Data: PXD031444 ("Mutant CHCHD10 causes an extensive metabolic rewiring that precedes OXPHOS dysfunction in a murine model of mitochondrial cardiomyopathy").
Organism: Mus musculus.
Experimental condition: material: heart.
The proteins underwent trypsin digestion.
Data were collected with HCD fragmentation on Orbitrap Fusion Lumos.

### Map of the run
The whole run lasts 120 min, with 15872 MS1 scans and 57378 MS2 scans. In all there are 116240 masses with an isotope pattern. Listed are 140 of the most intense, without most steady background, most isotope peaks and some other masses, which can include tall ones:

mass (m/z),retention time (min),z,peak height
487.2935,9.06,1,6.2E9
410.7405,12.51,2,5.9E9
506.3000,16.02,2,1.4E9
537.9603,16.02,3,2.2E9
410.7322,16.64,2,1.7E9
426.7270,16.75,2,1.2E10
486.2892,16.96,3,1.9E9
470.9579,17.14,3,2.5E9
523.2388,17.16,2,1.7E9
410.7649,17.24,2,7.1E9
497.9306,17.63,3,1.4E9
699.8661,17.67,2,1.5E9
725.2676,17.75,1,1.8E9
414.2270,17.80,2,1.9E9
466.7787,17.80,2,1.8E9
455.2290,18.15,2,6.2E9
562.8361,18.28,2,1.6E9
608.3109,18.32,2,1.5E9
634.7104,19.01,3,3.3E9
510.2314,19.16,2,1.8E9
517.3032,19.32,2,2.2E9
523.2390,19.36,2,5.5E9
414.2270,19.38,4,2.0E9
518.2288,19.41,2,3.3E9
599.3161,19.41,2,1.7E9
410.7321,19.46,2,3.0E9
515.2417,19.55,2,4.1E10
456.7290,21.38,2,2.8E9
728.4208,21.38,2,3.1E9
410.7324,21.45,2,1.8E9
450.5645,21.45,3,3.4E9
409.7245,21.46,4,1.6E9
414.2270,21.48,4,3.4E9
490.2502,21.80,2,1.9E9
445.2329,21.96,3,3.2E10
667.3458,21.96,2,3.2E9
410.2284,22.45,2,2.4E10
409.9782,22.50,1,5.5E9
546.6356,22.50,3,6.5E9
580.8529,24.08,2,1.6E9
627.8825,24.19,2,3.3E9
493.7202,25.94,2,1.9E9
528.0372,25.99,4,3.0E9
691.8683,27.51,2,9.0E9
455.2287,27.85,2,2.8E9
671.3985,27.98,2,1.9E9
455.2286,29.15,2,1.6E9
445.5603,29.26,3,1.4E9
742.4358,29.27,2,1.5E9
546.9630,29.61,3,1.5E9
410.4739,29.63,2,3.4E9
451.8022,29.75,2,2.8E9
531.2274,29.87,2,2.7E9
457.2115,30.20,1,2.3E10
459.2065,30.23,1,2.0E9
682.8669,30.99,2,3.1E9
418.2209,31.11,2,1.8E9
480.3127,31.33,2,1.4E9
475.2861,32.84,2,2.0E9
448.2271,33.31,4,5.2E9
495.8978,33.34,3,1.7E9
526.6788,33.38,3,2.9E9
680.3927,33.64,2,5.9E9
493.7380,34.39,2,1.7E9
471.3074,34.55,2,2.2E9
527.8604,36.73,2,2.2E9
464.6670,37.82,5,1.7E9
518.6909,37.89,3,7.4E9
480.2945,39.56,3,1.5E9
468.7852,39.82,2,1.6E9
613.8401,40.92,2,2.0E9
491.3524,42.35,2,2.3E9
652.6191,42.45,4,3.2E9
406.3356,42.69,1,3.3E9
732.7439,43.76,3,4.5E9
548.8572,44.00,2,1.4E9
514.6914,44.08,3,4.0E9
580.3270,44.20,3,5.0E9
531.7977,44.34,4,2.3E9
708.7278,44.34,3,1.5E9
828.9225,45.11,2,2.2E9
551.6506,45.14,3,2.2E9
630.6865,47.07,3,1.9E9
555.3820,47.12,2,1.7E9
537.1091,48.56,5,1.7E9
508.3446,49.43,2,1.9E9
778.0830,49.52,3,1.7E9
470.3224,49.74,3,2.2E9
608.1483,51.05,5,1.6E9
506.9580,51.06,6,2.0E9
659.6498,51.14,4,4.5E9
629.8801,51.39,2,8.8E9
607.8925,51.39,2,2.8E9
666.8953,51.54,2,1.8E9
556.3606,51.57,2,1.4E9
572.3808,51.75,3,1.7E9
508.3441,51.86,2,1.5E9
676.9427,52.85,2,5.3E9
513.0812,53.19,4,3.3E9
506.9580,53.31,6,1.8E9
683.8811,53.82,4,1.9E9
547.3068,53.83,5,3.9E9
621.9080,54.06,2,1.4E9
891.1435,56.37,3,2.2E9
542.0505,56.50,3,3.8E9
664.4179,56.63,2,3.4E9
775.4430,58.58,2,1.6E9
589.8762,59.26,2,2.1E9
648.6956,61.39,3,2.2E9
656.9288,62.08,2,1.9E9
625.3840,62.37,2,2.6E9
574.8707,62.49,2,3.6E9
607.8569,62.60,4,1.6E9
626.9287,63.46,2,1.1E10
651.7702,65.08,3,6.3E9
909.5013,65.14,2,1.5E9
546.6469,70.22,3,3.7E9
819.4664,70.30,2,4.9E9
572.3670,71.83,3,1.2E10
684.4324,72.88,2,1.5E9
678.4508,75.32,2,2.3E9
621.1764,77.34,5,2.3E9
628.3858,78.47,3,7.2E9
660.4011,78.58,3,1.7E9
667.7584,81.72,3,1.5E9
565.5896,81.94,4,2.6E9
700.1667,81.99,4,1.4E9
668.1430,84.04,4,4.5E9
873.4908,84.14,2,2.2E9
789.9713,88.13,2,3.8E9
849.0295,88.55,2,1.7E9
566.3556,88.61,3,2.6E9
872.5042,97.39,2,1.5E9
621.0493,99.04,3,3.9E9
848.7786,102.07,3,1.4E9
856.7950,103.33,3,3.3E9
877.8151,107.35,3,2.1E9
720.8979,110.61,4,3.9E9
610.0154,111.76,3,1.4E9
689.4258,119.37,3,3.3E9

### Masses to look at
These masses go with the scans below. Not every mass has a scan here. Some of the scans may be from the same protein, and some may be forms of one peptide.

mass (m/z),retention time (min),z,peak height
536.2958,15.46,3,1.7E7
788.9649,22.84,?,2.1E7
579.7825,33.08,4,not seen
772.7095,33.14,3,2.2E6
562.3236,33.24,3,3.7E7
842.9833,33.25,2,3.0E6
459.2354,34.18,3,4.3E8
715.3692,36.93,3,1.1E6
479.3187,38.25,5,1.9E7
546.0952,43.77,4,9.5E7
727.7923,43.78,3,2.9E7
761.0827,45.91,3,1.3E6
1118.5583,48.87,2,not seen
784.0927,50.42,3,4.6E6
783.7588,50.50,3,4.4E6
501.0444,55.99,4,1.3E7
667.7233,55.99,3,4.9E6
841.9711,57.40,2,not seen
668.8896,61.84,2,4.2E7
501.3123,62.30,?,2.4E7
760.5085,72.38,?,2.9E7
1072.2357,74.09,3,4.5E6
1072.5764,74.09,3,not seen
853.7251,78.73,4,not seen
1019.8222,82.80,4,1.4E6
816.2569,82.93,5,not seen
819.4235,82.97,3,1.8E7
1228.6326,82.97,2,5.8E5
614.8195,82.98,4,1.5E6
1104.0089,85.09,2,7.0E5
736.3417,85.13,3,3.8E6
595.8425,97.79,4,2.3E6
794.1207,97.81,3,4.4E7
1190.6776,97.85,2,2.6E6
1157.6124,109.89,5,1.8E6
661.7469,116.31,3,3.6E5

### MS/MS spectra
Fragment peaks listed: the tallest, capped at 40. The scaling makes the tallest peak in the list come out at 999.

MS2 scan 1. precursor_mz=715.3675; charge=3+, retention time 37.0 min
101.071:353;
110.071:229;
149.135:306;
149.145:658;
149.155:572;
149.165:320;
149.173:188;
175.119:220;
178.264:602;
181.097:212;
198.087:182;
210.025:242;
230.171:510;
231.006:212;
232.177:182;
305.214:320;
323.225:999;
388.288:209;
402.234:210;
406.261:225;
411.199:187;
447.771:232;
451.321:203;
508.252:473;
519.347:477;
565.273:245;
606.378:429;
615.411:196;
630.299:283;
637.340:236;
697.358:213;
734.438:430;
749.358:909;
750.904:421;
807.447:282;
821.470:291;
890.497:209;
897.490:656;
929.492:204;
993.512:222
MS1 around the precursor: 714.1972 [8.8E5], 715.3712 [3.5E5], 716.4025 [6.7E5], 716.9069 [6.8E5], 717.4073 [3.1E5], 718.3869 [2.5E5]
Peak identities:
  411.199 y4
  508.252 y5 +P
  565.273 y6 +G
  749.358 y8 +PS
  406.261 b1 +[TMTpro]-T
  519.347 b2 +L
  606.378 b3 +S
  734.438 b4 +Q
  821.470 b5 +S
  890.497 b6-H2O
  101.071 imm. Q
  110.071 imm. H
  305.214 cleaved tag
Likeliest peptide: [TMTpro]-TLSQSSESGTLPSGPPGHT
Estimated probability: 99%

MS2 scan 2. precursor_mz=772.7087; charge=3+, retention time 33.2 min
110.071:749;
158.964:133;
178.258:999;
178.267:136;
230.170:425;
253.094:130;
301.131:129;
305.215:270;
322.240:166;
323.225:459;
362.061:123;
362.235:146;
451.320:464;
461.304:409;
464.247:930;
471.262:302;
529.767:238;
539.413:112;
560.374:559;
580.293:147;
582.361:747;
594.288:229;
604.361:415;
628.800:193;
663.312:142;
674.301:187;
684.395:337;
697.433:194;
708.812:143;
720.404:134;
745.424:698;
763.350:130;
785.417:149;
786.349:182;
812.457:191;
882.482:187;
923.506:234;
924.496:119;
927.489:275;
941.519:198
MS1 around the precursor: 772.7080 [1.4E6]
Peak identities:
  451.320 y1 +K[TMTpro]
  582.361 y2 +M
  745.424 y3 +Y
  882.482 y4 +H
  362.235 b1 +[TMTpro]-G
  461.304 b2 +V
  560.374 b3 +V
  697.433 b4 +H
  812.457 b5 +D
  927.489 b6 +D
  464.247 b6^2+
  529.767 b7^2+ +M
  594.288 b8^2+ +E
  674.301 b9^2+ +C[Carbamidomethyl]
  786.349 b11^2+ +SH
  708.812 b10-H2O^2+
  253.094 internal-HD
  301.131 internal-HY
  110.071 imm. H
  305.215 cleaved tag
Likeliest peptide: [TMTpro]-GVVHDDMEC[Carbamidomethyl]SHYMK[TMTpro]
Estimated probability: 99%

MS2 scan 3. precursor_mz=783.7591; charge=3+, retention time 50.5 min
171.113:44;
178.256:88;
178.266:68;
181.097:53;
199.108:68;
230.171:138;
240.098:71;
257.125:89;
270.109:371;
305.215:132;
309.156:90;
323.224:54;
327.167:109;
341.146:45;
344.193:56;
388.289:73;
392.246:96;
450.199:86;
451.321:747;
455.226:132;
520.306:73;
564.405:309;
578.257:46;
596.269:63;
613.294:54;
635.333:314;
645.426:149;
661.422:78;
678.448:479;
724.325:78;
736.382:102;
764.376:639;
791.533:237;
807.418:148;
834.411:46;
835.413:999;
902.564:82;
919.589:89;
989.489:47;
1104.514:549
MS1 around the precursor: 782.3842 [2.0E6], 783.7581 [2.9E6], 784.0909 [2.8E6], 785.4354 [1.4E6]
Peak identities:
  451.321 y1 +K[TMTpro]
  564.405 y2 +L
  678.448 y3 +N
  791.533 y4 +L
  919.589 y5 +Q
  392.246 b1 +[TMTpro]-S
  520.306 b2 +Q
  635.333 b3 +D
  764.376 b4 +E
  835.413 b5 +A
  989.489 b7 +PG
  1104.514 b8 +D
  661.422 y3-NH3
  902.564 y5-NH3
  736.382 a4
  807.418 a5
  171.113 internal-PT-CO
  181.097 internal-PT-H2O
  199.108 internal-PT
  257.125 internal-QQ
  270.109 internal-PGD
  309.156 internal-PTQ-H2O
  327.167 internal-PTQ
  341.146 internal-APGD
  455.226 internal-PTQQ
  596.269 internal-PGDPTQ
  305.215 cleaved tag
Likeliest peptide: [TMTpro]-SQDEAPGDPTQQLNLK[TMTpro]
Estimated probability: 99%

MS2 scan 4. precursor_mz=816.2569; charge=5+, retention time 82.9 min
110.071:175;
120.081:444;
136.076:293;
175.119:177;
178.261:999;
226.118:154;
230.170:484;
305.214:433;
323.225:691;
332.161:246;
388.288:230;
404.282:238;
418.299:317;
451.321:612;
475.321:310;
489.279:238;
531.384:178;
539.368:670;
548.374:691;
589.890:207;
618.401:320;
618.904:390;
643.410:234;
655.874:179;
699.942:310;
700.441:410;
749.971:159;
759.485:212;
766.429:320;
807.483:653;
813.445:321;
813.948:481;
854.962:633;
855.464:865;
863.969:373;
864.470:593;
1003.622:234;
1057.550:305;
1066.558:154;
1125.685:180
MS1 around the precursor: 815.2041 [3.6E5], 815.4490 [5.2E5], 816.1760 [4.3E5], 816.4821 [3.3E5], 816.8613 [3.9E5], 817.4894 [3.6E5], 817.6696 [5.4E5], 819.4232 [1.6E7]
Peak identities:
  451.321 y1 +K[TMTpro]
  548.374 y2 +P
  539.368 y4^2+ +PK[TMTpro]
  589.890 y5^2+ +T
  618.401 y6^2+ +G
  418.299 b1 +[TMTpro]-I
  531.384 b2 +L
  655.874 b9^2+
  813.445 b12^2+ +SVE
  863.969 b13^2+ +T
  854.962 b13-H2O^2+
  855.464 b13-NH3^2+
  1057.550 b17-NH3^2+
  110.071 imm. H
  120.081 imm. F
  136.076 imm. Y
  305.214 cleaved tag
  618.904 y6^2+ 13C
  813.948 b12^2+ 13C
  864.470 b13^2+ 13C
Likeliest peptide: [TMTpro]-ILLDQGQTHSVETPYGSVTFTVYGTPK[TMTpro]PK[TMTpro] with an M+1 precursor
Estimated probability: 90%

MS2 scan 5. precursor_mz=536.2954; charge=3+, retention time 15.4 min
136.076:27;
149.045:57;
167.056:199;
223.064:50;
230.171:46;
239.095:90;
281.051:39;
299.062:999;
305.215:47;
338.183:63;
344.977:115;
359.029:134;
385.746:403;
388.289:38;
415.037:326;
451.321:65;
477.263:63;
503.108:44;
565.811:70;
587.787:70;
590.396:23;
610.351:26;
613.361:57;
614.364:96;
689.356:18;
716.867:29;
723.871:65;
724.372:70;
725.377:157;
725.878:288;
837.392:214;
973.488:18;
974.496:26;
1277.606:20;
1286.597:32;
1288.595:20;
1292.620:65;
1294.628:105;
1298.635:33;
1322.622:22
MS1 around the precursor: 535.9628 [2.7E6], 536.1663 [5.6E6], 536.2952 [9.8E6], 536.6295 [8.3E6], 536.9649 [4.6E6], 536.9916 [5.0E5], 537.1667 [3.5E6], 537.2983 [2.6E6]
Peak identities:
  451.321 y1 +K[TMTpro]
  385.746 y3^2+ +YR
  565.811 y7^2+
  477.263 b2 +[TMTpro]-GD
  837.392 b6
  590.396 y2-NH3
  136.076 imm. Y
  305.215 cleaved tag
Likeliest peptide: [TMTpro]-GDTSGDYRK[TMTpro]
Estimated probability: 90%

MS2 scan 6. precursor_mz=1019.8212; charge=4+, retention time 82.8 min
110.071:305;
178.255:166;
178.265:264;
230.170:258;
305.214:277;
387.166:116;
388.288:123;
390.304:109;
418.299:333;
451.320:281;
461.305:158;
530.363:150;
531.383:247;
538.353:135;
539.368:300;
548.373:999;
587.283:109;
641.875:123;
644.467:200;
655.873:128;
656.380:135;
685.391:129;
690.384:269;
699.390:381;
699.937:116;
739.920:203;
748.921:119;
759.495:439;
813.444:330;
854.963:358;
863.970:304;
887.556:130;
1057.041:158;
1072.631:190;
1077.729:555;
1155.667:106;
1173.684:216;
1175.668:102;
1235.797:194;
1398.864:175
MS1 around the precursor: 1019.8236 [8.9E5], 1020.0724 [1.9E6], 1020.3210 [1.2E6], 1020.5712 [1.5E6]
Peak identities:
  451.320 y1 +K[TMTpro]
  548.373 y2 +P
  1077.729 y4 +PK[TMTpro]
  539.368 y4^2+
  1235.797 y6 +GT
  1398.864 y7 +Y
  699.937 y7^2+
  1175.668 y16^2+
  418.299 b1 +[TMTpro]-I
  531.383 b2 +L
  644.467 b3 +L
  759.495 b4 +D
  887.556 b5 +Q
  1072.631 b7 +GQ
  1173.684 b8 +T
  655.873 b9^2+ +H
  699.390 b10^2+ +S
  748.921 b11^2+ +V
  813.444 b12^2+ +E
  863.970 b13^2+ +T
  530.363 y2-H2O
  1155.667 b8-H2O
  690.384 b10-H2O^2+
  739.920 b11-H2O^2+
  854.963 b13-H2O^2+
  1057.041 b17-H2O^2+
  390.304 a1
  110.071 imm. H
  305.214 cleaved tag
  656.380 b9^2+ 13C
Likeliest peptide: [TMTpro]-ILLDQGQTHSVETPYGSVTFTVYGTPK[TMTpro]PK[TMTpro]
Estimated probability: 99%

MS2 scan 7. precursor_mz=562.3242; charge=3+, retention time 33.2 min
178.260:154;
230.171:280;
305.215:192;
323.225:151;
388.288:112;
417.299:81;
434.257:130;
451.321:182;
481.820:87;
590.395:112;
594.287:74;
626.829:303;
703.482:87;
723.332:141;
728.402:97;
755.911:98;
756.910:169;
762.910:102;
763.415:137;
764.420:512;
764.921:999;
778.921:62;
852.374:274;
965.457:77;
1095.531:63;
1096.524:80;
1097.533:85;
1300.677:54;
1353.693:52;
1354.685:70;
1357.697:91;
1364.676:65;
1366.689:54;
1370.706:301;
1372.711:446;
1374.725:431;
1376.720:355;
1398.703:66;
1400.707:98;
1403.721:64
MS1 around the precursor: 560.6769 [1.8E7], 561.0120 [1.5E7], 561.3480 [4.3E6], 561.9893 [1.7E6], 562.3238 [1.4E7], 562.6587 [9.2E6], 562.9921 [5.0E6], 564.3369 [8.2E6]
Peak identities:
  451.321 y1 +K[TMTpro]
  417.299 y4^2+ +IIR
  481.820 y5^2+ +E
  434.257 b1 +[TMTpro]-E
  594.287 b2 +C[Carbamidomethyl]
  723.332 b3 +E
  852.374 b4 +E
  965.457 b5 +I
  590.395 y2-NH3
  703.482 y3-NH3
  305.215 cleaved tag
Likeliest peptide: [TMTpro]-EC[Carbamidomethyl]EEIIRK[TMTpro]
Estimated probability: 99%

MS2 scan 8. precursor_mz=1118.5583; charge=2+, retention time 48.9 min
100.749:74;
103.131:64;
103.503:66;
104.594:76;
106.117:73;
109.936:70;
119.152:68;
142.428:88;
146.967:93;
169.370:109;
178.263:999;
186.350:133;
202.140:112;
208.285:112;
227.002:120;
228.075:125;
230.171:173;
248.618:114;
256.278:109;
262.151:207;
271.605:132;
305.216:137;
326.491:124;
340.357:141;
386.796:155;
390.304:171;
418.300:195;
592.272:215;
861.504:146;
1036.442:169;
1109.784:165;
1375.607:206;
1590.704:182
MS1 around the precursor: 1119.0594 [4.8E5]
Peak identities:
  262.151 y2 +SR
  592.272 y5 +SQD
  1036.442 y9
  1375.607 y12 +PEI
  1590.704 y14 +TN
  418.300 b1 +[TMTpro]-L
  861.504 b5
  390.304 a1
  305.216 cleaved tag
Likeliest peptide: [TMTpro]-LLDTNPEINQSDSQDSR
Estimated probability: 90%

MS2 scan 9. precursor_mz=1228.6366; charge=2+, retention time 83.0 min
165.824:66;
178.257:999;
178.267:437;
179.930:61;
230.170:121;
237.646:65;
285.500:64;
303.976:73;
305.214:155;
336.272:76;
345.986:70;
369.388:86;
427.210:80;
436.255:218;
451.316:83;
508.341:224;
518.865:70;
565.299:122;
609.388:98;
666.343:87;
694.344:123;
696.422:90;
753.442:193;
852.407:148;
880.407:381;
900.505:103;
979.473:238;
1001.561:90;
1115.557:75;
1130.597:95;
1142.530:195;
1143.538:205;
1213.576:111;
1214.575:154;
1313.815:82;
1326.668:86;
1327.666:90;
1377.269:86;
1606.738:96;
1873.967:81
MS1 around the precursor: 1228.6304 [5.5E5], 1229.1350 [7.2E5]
Peak identities:
  451.316 y1 +K[TMTpro]
  508.341 y2 +G
  609.388 y3 +T
  696.422 y4 +S
  753.442 y5 +G
  900.505 y6 +F
  1001.561 y7 +T
  1130.597 y8 +E
  436.255 b1 +[TMTpro]-M
  565.299 b2 +E
  694.344 b3 +E
  880.407 b5 +GE
  979.473 b6 +V
  1142.530 b7 +Y
  1213.576 b8 +A
  1326.668 b9 +I
  1873.967 y15-H2O
  666.343 a3
  852.407 a5
  305.214 cleaved tag
  1143.538 b7 13C
  1214.575 b8 13C
  1327.666 b9 13C
Likeliest peptide: [TMTpro]-MEEGEVYAIETFGSTGK[TMTpro]
Estimated probability: 99%

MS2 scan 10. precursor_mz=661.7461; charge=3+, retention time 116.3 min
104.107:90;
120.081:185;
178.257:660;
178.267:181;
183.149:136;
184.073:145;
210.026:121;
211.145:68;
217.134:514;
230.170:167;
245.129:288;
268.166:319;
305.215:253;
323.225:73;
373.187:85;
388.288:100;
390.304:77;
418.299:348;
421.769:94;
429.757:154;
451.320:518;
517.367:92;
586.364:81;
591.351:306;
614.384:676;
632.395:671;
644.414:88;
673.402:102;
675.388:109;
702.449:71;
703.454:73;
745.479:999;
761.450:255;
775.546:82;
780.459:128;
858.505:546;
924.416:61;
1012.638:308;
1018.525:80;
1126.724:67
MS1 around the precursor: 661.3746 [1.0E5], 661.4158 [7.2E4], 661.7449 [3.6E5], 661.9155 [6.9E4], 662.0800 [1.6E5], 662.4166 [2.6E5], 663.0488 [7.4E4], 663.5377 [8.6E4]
Peak identities:
  451.320 y1 +K[TMTpro]
  614.384 y2 +Y
  761.450 y3 +F
  858.505 y4 +P
  429.757 y4^2+
  418.299 b1 +[TMTpro]-L
  517.367 b2 +V
  632.395 b3 +D
  745.479 b4 +L
  1012.638 b7 +PLG
  390.304 a1
  183.149 internal-LP-CO
  211.145 internal-LP
  217.134 internal-PF-CO
  245.129 internal-PF
  268.166 internal-PLG
  120.081 imm. F
  305.215 cleaved tag
Likeliest peptide: [TMTpro]-LVDLPLGLPFYK[TMTpro]
Estimated probability: 99%

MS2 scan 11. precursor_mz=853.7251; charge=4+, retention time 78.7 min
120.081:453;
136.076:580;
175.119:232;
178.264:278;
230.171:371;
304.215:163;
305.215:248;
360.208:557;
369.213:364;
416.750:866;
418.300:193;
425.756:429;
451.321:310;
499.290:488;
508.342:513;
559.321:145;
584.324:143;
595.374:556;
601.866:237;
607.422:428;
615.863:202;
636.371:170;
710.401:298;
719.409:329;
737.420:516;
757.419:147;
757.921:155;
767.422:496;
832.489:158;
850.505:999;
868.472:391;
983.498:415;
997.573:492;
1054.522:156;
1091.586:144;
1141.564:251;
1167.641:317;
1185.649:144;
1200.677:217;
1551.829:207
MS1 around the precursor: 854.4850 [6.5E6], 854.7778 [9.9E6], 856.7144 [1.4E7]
Peak identities:
  175.119 y1 +R
  559.321 b4^2+
  615.863 b5^2+ +L
  757.419 b8^2+ +PGE
  499.290 y4-H2O
  1167.641 y18-NH3^2+
  136.076 imm. Y
  305.215 cleaved tag
  757.921 b8^2+ 13C
Likeliest peptide: [TMTpro]-K[TMTpro]YC[Carbamidomethyl]GLPGEYWLGNDK[TMTpro]ISQLTR with an M+1 precursor
Estimated probability: 45%
Lower-ranked matches: [TMTpro]-K[TMTpro]YC[Carbamidomethyl]GLPGEYWLGN[Deamidated]DK[TMTpro]ISQLTR 10%

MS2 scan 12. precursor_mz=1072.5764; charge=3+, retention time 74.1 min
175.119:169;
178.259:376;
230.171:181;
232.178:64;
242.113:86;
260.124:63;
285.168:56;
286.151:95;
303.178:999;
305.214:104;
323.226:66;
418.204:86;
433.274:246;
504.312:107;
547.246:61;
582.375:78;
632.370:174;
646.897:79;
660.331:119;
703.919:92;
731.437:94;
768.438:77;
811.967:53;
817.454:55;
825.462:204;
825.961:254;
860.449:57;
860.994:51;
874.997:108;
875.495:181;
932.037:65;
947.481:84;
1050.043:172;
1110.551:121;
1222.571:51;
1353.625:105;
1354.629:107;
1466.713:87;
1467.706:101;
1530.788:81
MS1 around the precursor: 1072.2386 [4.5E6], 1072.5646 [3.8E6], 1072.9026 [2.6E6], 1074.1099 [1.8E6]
Peak identities:
  175.119 y1 +R
  303.178 y2 +Q
  418.204 y3 +D
  547.246 y4 +E
  660.331 y5 +L
  860.449 y7 +SI
  947.481 y8 +S
  1110.551 y9 +Y
  1353.625 y11 +NE
  1466.713 y12 +I
  433.274 b1 +[TMTpro]-Q
  504.312 b2 +A
  632.370 b3 +Q
  731.437 b4 +V
  582.375 b5^2+ +K[TMTpro]
  646.897 b6^2+ +E
  703.919 b7^2+ +N
  768.438 b8^2+ +E
  825.462 b9^2+ +N
  874.997 b10^2+ +V
  285.168 y2-H2O
  286.151 y2-NH3
  1222.571 y10-NH3
  305.214 cleaved tag
  825.961 b9^2+ 13C
  875.495 b10^2+ 13C
  1354.629 y11 13C
  1467.706 y12 13C
Likeliest peptide: [TMTpro]-QAQVK[TMTpro]ENENVINEYSSILEDQR with an M+1 precursor
Estimated probability: 85%

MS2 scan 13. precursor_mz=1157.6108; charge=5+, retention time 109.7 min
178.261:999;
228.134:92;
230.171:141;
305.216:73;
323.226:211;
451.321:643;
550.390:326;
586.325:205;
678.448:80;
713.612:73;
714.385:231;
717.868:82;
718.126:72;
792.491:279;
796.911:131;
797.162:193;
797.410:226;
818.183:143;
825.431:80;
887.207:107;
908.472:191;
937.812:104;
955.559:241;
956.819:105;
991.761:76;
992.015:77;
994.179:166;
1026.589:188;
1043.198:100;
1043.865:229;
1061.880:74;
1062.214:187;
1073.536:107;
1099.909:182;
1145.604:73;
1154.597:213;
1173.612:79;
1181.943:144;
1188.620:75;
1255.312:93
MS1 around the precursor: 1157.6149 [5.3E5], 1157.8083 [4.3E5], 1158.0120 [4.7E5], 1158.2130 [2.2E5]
Peak identities: none made
Likeliest peptide: no peptide assigned

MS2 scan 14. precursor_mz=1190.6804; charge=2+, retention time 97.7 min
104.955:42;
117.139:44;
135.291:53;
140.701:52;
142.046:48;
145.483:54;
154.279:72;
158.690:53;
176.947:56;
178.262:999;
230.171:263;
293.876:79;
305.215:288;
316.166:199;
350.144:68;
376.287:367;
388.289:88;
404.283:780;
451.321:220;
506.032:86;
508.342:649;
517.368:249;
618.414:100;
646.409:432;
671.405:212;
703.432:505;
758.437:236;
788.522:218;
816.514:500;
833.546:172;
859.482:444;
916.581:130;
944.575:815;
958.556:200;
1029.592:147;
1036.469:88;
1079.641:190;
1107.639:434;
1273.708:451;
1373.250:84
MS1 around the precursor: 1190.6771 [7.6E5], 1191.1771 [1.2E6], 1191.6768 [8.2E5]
Peak identities:
  451.321 y1 +K[TMTpro]
  508.342 y2 +G
  671.405 y3 +Y
  758.437 y4 +S
  859.482 y5 +T
  958.556 y6 +V
  1029.592 y7 +A
  1273.708 y9 +PF
  404.283 b1 +[TMTpro]-V
  517.368 b2 +L
  646.409 b3 +E
  703.432 b4 +G
  816.514 b5 +L
  944.575 b6 +Q
  1107.639 b7 +Y
  376.287 a1
  618.414 a3
  788.522 a5
  916.581 a6
  1079.641 a7
  316.166 internal-PFA
  305.215 cleaved tag
Likeliest peptide: [TMTpro]-VLEGLQYPFAVTSYGK[TMTpro]
Estimated probability: 99%

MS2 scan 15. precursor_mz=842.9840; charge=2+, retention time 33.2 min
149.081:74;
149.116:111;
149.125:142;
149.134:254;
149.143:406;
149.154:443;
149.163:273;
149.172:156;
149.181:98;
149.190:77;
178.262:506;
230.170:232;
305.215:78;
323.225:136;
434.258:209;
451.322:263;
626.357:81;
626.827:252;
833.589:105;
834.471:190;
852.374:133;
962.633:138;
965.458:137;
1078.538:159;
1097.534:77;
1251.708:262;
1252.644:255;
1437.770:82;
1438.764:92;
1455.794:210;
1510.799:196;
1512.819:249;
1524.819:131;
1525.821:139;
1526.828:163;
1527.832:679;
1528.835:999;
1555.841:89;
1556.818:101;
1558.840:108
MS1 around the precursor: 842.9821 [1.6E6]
Same neutral mass as scan 7, in a different charge state and at about the same time. The peaks in common include that scan's b1, b4, b5 and y1.
Peak identities:
  451.322 y1 +K[TMTpro]
  833.589 y4 +IIR
  962.633 y5 +E
  1251.708 y7 +C[Carbamidomethyl]E
  626.357 y7^2+
  434.258 b1 +[TMTpro]-E
  852.374 b4 +C[Carbamidomethyl]EE
  965.458 b5 +I
  1078.538 b6 +I
  834.471 p-NH3^2+
  305.215 cleaved tag
Likeliest peptide: [TMTpro]-EC[Carbamidomethyl]EEIIRK[TMTpro]
Estimated probability: 99%

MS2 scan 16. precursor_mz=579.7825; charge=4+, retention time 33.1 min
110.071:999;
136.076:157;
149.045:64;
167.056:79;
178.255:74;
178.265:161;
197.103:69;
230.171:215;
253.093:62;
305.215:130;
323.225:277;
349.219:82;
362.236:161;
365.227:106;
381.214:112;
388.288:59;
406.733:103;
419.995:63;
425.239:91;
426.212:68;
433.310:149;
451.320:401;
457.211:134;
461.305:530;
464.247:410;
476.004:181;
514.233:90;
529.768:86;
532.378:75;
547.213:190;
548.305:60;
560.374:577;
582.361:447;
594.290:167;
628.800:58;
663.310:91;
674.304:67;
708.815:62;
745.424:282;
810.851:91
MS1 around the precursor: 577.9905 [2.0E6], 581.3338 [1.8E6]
The same neutral mass as scan 2, at another charge and at about the same time. The peaks in common include scan 2's b3, b6^2+, b7^2+, b8^2+, b9^2+, y1, y2 and y3.
Peak identities:
  451.320 y1 +K[TMTpro]
  582.361 y2 +M
  745.424 y3 +Y
  362.236 b1 +[TMTpro]-G
  461.305 b2 +V
  560.374 b3 +V
  349.219 b4^2+ +H
  406.733 b5^2+ +D
  464.247 b6^2+ +D
  529.768 b7^2+ +M
  594.290 b8^2+ +E
  674.304 b9^2+ +C[Carbamidomethyl]
  708.815 b10-H2O^2+
  433.310 a2
  532.378 a3
  253.093 internal-HD
  110.071 imm. H
  136.076 imm. Y
  305.215 cleaved tag
Likeliest peptide: [TMTpro]-GVVHDDMEC[Carbamidomethyl]SHYMK[TMTpro]
Estimated probability: 99%

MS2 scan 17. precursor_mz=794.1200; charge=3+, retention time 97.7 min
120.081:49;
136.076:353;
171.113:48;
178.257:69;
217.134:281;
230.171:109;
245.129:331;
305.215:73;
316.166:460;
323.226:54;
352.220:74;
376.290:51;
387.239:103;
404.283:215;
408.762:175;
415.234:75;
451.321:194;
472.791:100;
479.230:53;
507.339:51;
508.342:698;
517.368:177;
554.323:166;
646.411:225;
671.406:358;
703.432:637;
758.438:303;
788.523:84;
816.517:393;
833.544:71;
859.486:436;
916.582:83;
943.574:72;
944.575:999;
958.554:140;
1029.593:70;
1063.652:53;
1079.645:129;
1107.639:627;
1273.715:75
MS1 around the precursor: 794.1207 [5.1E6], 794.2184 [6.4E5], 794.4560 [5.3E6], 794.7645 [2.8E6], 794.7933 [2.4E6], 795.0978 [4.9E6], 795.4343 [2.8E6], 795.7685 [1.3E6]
The same neutral mass as scan 14, at another charge and at about the same time. The peaks in common include that scan's y1, y2, y3, y4, y5, y6, y7 and y9.
Peak identities:
  451.321 y1 +K[TMTpro]
  508.342 y2 +G
  671.406 y3 +Y
  758.438 y4 +S
  859.486 y5 +T
  958.554 y6 +V
  1029.593 y7 +A
  1273.715 y9 +PF
  404.283 b1 +[TMTpro]-V
  517.368 b2 +L
  646.411 b3 +E
  703.432 b4 +G
  816.517 b5 +L
  944.575 b6 +Q
  1107.639 b7 +Y
  376.290 a1
  788.523 a5
  916.582 a6
  1079.645 a7
  171.113 internal-GL
  217.134 internal-PF-CO
  245.129 internal-PF
  316.166 internal-PFA
  415.234 internal-PFAV
  479.230 internal-YPFA
  120.081 imm. F
  136.076 imm. Y
  305.215 cleaved tag
Likeliest peptide: [TMTpro]-VLEGLQYPFAVTSYGK[TMTpro]
Estimated probability: 99%

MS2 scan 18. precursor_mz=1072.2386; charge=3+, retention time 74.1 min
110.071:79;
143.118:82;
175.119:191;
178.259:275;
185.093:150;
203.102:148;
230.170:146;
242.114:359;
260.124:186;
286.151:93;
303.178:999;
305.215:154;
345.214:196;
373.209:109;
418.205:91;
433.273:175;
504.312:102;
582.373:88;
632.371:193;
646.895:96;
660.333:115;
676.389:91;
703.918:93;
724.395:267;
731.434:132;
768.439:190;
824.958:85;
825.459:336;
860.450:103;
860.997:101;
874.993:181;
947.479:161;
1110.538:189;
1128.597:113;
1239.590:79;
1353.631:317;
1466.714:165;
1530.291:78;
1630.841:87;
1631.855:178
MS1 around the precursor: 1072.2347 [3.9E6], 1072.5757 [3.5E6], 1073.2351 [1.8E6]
Peak identities:
  175.119 y1 +R
  303.178 y2 +Q
  418.205 y3 +D
  660.333 y5 +LE
  860.450 y7 +SI
  947.479 y8 +S
  1110.538 y9 +Y
  1239.590 y10 +E
  1353.631 y11 +N
  1466.714 y12 +I
  433.273 b1 +[TMTpro]-Q
  504.312 b2 +A
  632.371 b3 +Q
  731.434 b4 +V
  582.373 b5^2+ +K[TMTpro]
  646.895 b6^2+ +E
  703.918 b7^2+ +N
  768.439 b8^2+ +E
  825.459 b9^2+ +N
  874.993 b10^2+ +V
  286.151 y2-NH3
  305.215 cleaved tag
Likeliest peptide: [TMTpro]-QAQVK[TMTpro]ENENVINEYSSILEDQR
Estimated probability: 99%

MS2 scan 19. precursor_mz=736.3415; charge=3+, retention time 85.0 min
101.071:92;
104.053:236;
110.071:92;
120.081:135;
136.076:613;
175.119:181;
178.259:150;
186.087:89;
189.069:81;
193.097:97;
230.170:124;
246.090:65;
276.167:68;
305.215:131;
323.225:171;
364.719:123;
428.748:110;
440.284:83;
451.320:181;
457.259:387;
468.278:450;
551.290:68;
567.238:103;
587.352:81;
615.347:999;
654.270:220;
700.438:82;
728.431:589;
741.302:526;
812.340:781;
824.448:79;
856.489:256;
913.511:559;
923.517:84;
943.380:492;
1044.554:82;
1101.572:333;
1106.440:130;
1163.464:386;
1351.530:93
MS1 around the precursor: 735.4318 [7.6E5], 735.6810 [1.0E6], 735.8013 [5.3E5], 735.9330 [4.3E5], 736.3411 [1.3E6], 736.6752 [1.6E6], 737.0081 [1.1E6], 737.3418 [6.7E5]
Peak identities:
  175.119 y1 +R
  276.167 y2 +T
  567.238 y4 +C[Carbamidomethyl]M
  654.270 y5 +S
  741.302 y6 +S
  812.340 y7 +A
  943.380 y8 +M
  1106.440 y9 +Y
  1163.464 y10 +G
  1351.530 y12 +GM
  468.278 b1 +[TMTpro]-Y
  615.347 b2 +F
  728.431 b3 +L
  856.489 b4 +Q
  913.511 b5 +G
  1044.554 b6 +M
  1101.572 b7 +G
  440.284 a1
  587.352 a2
  700.438 a3
  186.087 internal-QG
  189.069 internal-GM
  246.090 internal-GMG
  101.071 imm. Q
  104.053 imm. M
  120.081 imm. F
  136.076 imm. Y
  305.215 cleaved tag
Likeliest peptide: [TMTpro]-YFLQGMGYMASSC[Carbamidomethyl]MTR
Estimated probability: 99%

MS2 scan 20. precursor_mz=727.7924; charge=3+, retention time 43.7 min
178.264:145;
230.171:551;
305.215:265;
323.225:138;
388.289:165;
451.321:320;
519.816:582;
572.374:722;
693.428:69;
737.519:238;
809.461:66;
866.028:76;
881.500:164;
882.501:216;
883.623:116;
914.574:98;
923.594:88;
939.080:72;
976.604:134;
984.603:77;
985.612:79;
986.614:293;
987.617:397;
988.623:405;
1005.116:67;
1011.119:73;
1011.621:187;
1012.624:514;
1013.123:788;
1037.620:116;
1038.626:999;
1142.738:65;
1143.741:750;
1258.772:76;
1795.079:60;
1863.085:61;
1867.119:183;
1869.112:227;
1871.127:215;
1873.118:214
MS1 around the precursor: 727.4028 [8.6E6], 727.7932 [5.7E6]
Peak identities:
  451.321 y1 +K[TMTpro]
  883.623 y2 +K[TMTpro]
  1143.741 y4 +PY
  572.374 y4^2+
  1258.772 y5 +D
  737.519 b1 +[TMTpro]-K[TMTpro]
  923.594 b2 +W
  1038.626 b3 +D
  519.816 b3^2+
  866.028 b6^2+ +PYK[TMTpro]
  693.428 internal-PYK[TMTpro]
  305.215 cleaved tag
Likeliest peptide: [TMTpro]-K[TMTpro]WDPYK[TMTpro]K[TMTpro]
Estimated probability: 99%

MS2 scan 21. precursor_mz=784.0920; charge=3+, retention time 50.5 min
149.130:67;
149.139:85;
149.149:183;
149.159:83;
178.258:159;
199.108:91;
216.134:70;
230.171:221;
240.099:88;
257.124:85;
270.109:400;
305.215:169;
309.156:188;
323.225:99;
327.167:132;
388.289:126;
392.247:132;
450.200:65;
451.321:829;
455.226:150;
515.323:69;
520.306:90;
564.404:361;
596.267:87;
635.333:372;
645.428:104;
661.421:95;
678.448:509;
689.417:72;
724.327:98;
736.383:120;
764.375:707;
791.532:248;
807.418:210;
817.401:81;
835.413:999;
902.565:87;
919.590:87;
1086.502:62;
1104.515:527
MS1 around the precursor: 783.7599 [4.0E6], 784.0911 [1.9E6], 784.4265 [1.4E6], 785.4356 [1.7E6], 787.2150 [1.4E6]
Peak identities:
  451.321 y1 +K[TMTpro]
  564.404 y2 +L
  678.448 y3 +N
  791.532 y4 +L
  919.590 y5 +Q
  392.247 b1 +[TMTpro]-S
  520.306 b2 +Q
  635.333 b3 +D
  764.375 b4 +E
  835.413 b5 +A
  1104.515 b8 +PGD
  661.421 y3-NH3
  902.565 y5-NH3
  817.401 b5-H2O
  1086.502 b8-H2O
  736.383 a4
  807.418 a5
  199.108 internal-PT
  257.124 internal-QQ
  270.109 internal-PGD
  309.156 internal-PTQ-H2O
  327.167 internal-PTQ
  455.226 internal-PTQQ
  596.267 internal-PGDPTQ
  305.215 cleaved tag
Likeliest peptide: [TMTpro]-SQDEAPGDPTQQLNLK[TMTpro] with an M+1 precursor
Estimated probability: 99%

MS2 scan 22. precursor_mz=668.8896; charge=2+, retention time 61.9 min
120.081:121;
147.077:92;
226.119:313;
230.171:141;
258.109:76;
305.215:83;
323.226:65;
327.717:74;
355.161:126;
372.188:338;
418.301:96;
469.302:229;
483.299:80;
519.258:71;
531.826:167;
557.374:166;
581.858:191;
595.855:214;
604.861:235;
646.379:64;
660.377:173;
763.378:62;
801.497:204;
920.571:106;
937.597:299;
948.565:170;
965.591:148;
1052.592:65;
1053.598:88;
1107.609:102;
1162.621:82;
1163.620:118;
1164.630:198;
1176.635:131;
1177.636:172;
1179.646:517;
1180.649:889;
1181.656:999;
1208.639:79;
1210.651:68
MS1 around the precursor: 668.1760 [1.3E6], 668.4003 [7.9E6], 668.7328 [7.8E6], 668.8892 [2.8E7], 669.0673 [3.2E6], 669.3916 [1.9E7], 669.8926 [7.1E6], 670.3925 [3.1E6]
Peak identities:
  147.077 y1 +Q
  372.188 y3 +PQ
  519.258 y4 +F
  763.378 y6 +PF
  418.301 b1 +[TMTpro]-I
  965.591 b5
  483.299 b5^2+
  531.826 b6^2+ +P
  595.855 b7^2+ +Q
  258.109 y2-NH3
  355.161 y3-NH3
  557.374 b2-NH3
  801.497 b4-NH3
  948.565 b5-NH3
  937.597 a5
  660.377 p-NH3^2+
  120.081 imm. F
  305.215 cleaved tag
Likeliest peptide: [TMTpro]-IRPFFPQQ
Estimated probability: 99%

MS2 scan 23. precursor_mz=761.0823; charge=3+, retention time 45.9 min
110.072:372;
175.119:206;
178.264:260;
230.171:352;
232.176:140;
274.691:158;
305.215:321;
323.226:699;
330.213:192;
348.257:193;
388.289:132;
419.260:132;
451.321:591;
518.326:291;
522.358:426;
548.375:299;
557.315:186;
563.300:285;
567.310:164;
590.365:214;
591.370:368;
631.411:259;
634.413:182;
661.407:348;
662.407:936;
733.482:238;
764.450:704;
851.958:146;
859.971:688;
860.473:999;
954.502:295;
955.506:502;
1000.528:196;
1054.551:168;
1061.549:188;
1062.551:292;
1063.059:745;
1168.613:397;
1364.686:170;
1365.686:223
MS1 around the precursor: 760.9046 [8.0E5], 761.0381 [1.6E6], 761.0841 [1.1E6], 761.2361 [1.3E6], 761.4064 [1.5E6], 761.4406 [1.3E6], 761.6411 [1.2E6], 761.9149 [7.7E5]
Peak identities:
  175.119 y1 +R
  1000.528 y10
  1168.613 y12 +PA
  859.971 y17^2+
  563.300 b2 +[TMTpro]-EE
  557.315 b7^2+
  305.215 cleaved tag
  860.473 y17^2+ 13C
Likeliest peptide: [TMTpro]-EEPPSLRPAPPPISGGGYR
Estimated probability: 60%

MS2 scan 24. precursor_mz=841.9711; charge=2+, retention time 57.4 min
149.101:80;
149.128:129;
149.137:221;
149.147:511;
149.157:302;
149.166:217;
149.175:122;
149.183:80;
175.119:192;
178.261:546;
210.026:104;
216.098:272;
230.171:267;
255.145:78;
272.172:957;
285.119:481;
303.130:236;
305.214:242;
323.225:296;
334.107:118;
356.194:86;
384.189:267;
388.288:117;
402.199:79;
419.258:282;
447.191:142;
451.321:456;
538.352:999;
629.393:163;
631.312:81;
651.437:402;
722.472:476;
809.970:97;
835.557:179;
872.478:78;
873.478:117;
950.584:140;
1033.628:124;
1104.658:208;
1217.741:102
Peak identities:
  451.321 y1 +K[TMTpro]
  538.352 y2 +S
  651.437 y3 +I
  722.472 y4 +A
  835.557 y5 +L
  950.584 y6 +D
  216.098 b2 +TN
  303.130 b3 +S
  402.199 b4 +V
  1033.628 y7-CH4SO
  1104.658 y8-CH4SO
  1217.741 y9-CH4SO
  285.119 b3-H2O
  384.189 b4-H2O
  809.970 p-CH4SO^2+
  334.107 internal-AM[Oxidation]D
  447.191 internal-IAM[Oxidation]D
  305.214 cleaved tag
Likeliest peptide: TNSVIAM[Oxidation]DLAISK[TMTpro]
Estimated probability: 99%

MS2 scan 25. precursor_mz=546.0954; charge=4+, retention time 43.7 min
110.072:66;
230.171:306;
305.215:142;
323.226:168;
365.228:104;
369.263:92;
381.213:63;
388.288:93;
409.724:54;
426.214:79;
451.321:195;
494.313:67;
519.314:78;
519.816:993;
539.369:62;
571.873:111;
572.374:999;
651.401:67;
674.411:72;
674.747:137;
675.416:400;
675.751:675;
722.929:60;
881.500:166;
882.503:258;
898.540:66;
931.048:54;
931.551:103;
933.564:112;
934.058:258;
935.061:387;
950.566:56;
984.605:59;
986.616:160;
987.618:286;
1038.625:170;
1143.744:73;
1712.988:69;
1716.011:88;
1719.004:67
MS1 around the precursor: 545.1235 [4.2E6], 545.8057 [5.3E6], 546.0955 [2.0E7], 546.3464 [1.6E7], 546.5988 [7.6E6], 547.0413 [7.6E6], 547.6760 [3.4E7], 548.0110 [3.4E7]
The same neutral mass as scan 20, in a different charge state and at about the same time. Shared peaks include scan 20's b3, b3^2+, y1, y4 and y4^2+.
Peak identities:
  451.321 y1 +K[TMTpro]
  1143.744 y4 +PYK[TMTpro]
  572.374 y4^2+
  722.929 y6^2+ +WD
  369.263 b1^2+ +[TMTpro]-K[TMTpro]
  1038.625 b3 +WD
  519.816 b3^2+
  305.215 cleaved tag
Likeliest peptide: [TMTpro]-K[TMTpro]WDPYK[TMTpro]K[TMTpro]
Estimated probability: 95%

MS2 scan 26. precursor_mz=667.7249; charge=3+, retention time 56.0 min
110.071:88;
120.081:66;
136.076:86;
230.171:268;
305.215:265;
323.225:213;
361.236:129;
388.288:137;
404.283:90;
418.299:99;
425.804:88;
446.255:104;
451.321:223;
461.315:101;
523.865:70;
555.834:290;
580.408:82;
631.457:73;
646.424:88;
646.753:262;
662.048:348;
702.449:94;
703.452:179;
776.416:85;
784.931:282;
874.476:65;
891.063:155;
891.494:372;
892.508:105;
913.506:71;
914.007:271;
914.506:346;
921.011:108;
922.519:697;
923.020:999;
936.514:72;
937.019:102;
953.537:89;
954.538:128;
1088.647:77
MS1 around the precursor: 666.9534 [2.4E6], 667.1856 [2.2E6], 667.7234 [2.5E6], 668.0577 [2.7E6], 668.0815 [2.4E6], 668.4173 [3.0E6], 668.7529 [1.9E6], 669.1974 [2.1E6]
Peak identities:
  451.321 y1 +K[TMTpro]
  361.236 y3^2+ +NR
  555.834 y6^2+ +LFE
  461.315 b1 +[TMTpro]-R
  891.494 b5
  446.255 b5^2+
  703.452 y3-H2O
  874.476 b5-NH3
  662.048 p-NH3^3+
  120.081 imm. F
  305.215 cleaved tag
Likeliest peptide: [TMTpro]-RAPFDLFENRK[TMTpro]
Estimated probability: 90%

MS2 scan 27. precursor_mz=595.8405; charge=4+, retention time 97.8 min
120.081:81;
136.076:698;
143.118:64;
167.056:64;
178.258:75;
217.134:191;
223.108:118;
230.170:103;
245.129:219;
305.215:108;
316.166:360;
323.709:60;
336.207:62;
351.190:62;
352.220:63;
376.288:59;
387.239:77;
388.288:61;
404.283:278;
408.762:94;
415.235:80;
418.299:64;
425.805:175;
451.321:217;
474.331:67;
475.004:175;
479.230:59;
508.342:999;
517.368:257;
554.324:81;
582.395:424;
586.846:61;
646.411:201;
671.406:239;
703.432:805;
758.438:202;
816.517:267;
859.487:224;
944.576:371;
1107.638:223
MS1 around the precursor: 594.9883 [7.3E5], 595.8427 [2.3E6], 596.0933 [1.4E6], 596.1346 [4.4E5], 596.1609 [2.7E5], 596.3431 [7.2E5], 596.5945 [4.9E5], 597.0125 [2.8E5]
Same neutral mass as scan 17, at another charge and at about the same time. Recurring here: that scan's b5, b6, b7, y1, y2, y3, y4 and y5.
Peak identities:
  451.321 y1 +K[TMTpro]
  508.342 y2 +G
  671.406 y3 +Y
  336.207 y3^2+
  758.438 y4 +S
  859.487 y5 +T
  404.283 b1 +[TMTpro]-V
  517.368 b2 +L
  646.411 b3 +E
  703.432 b4 +G
  816.517 b5 +L
  944.576 b6 +Q
  1107.638 b7 +Y
  376.288 a1
  217.134 internal-PF-CO
  245.129 internal-PF
  316.166 internal-PFA
  415.235 internal-PFAV
  479.230 internal-YPFA
  120.081 imm. F
  136.076 imm. Y
  305.215 cleaved tag
Likeliest peptide: [TMTpro]-VLEGLQYPFAVTSYGK[TMTpro]
Estimated probability: 99%

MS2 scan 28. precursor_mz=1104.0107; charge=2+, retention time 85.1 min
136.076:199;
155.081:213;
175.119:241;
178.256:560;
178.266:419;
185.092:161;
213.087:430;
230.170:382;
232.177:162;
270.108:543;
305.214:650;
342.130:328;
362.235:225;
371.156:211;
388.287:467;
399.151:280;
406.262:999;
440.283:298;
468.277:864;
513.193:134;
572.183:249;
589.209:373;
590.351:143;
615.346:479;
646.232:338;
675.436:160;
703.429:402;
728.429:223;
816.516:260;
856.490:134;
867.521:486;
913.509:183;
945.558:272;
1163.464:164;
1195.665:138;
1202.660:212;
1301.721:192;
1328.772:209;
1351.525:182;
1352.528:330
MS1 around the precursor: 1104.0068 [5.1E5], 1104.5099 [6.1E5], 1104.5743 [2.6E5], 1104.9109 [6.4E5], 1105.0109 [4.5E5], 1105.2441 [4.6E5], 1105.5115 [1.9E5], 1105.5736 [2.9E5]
The same neutral mass as scan 19, at another charge and at about the same time. Shared peaks include that scan's b1, b2, b3, b4, b5, y1, y10 and y12.
Peak identities:
  175.119 y1 +R
  1163.464 y10
  1351.525 y12 +GM
  468.277 b1 +[TMTpro]-Y
  615.346 b2 +F
  728.429 b3 +L
  856.490 b4 +Q
  913.509 b5 +G
  440.283 a1
  136.076 imm. Y
  305.214 cleaved tag
Likeliest peptide: [TMTpro]-YFLQGMGYMASSC[Carbamidomethyl]MTR
Estimated probability: 90%
Another precursor seems to contribute: [TMTpro]-TPSLLEQEVK[TMTpro]PSTELEYLGPDEND, 3+, precursor 1104.58. Ions: y5 589.209, b3 590.351, y6 646.232, b4 703.429, b5 816.516, b6 945.558, b8 1202.660, b9 1301.721

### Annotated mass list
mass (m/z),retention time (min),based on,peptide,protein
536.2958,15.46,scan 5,[TMTpro]-GDTSGDYRK[TMTpro],Anxa4 (or a close relative)
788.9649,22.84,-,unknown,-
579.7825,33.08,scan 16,[TMTpro]-GVVHDDMEC[Carbamidomethyl]SHYMK[TMTpro],Metap2
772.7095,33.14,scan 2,[TMTpro]-GVVHDDMEC[Carbamidomethyl]SHYMK[TMTpro],Metap2
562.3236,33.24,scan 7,[TMTpro]-EC[Carbamidomethyl]EEIIRK[TMTpro],Fgb
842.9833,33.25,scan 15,[TMTpro]-EC[Carbamidomethyl]EEIIRK[TMTpro],Fgb
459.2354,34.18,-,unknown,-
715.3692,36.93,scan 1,[TMTpro]-TLSQSSESGTLPSGPPGHT,Ndrg2
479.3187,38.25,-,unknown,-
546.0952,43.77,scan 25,[TMTpro]-K[TMTpro]WDPYK[TMTpro]K[TMTpro],Fgb
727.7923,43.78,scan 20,[TMTpro]-K[TMTpro]WDPYK[TMTpro]K[TMTpro],Fgb
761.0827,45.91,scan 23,[TMTpro]-EEPPSLRPAPPPISGGGYR (uncertain),"Fgb, if the peptide is right"
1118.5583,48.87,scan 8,[TMTpro]-LLDTNPEINQSDSQDSR,Trip12
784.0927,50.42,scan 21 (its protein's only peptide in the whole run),[TMTpro]-SQDEAPGDPTQQLNLK[TMTpro] with an M+1 precursor,Fermt3 (rests on one peptide)
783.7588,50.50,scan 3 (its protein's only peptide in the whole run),[TMTpro]-SQDEAPGDPTQQLNLK[TMTpro],Fermt3 (rests on one peptide)
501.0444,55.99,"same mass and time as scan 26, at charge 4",[TMTpro]-RAPFDLFENRK[TMTpro],Hsp90aa1
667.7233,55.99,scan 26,[TMTpro]-RAPFDLFENRK[TMTpro],Hsp90aa1
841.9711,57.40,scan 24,TNSVIAM[Oxidation]DLAISK[TMTpro],Nid1
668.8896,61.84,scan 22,[TMTpro]-IRPFFPQQ,Fgb
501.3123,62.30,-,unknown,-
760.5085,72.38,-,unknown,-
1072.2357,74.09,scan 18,[TMTpro]-QAQVK[TMTpro]ENENVINEYSSILEDQR,Fgb
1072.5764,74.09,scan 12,[TMTpro]-QAQVK[TMTpro]ENENVINEYSSILEDQR with an M+1 precursor,Fgb
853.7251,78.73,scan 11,[TMTpro]-K[TMTpro]YC[Carbamidomethyl]GLPGEYWLGNDK[TMTpro]ISQLTR with an M+1 precursor (only a guess),"Fgb, if the peptide is right"
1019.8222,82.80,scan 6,[TMTpro]-ILLDQGQTHSVETPYGSVTFTVYGTPK[TMTpro]PK[TMTpro],Ndrg2
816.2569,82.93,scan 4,[TMTpro]-ILLDQGQTHSVETPYGSVTFTVYGTPK[TMTpro]PK[TMTpro] with an M+1 precursor,Ndrg2
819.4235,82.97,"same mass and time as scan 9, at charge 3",[TMTpro]-MEEGEVYAIETFGSTGK[TMTpro],Metap2
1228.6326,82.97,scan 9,[TMTpro]-MEEGEVYAIETFGSTGK[TMTpro],Metap2
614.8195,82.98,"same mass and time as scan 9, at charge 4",[TMTpro]-MEEGEVYAIETFGSTGK[TMTpro],Metap2
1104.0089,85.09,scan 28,[TMTpro]-YFLQGMGYMASSC[Carbamidomethyl]MTR,Ndrg2
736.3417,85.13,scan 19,[TMTpro]-YFLQGMGYMASSC[Carbamidomethyl]MTR,Ndrg2
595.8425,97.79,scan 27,[TMTpro]-VLEGLQYPFAVTSYGK[TMTpro],Nid1
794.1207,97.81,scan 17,[TMTpro]-VLEGLQYPFAVTSYGK[TMTpro],Nid1
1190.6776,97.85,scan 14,[TMTpro]-VLEGLQYPFAVTSYGK[TMTpro],Nid1
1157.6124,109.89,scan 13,unknown,-
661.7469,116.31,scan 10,[TMTpro]-LVDLPLGLPFYK[TMTpro],Trip12

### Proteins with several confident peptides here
- Scans 1, 4, 6, 19 and 28: 3 peptides of Protein NDRG2 (Ndrg2, Q9QYG0). These scans cover residues 33-61, 309-324 and 348-366 of its 371 residues.
- Scans 2, 9 and 16: 2 peptides of Methionine aminopeptidase 2 (Metap2, O08663). These scans cover residues 355-385 of its 478 residues.
- Scans 7, 12, 15, 18, 20, 22 and 25: 4 peptides of Fibrinogen beta chain (Fgb, Q8K0E8). These scans cover residues 149-170, 230-237, 285-291 and 474-481 of its 481 residues. Scans 11 and 23 may belong here too.
- Scans 8 and 10: 2 peptides of E3 ubiquitin-protein ligase TRIP12 (Trip12, G5E870). These scans cover residues 1598-1614 and 1746-1757 of its 2025 residues.
- Scans 14, 17, 24 and 27: 2 peptides of Nidogen-1 (Nid1, P10493). These scans cover residues 1144-1159 and 1168-1180 of its 1245 residues.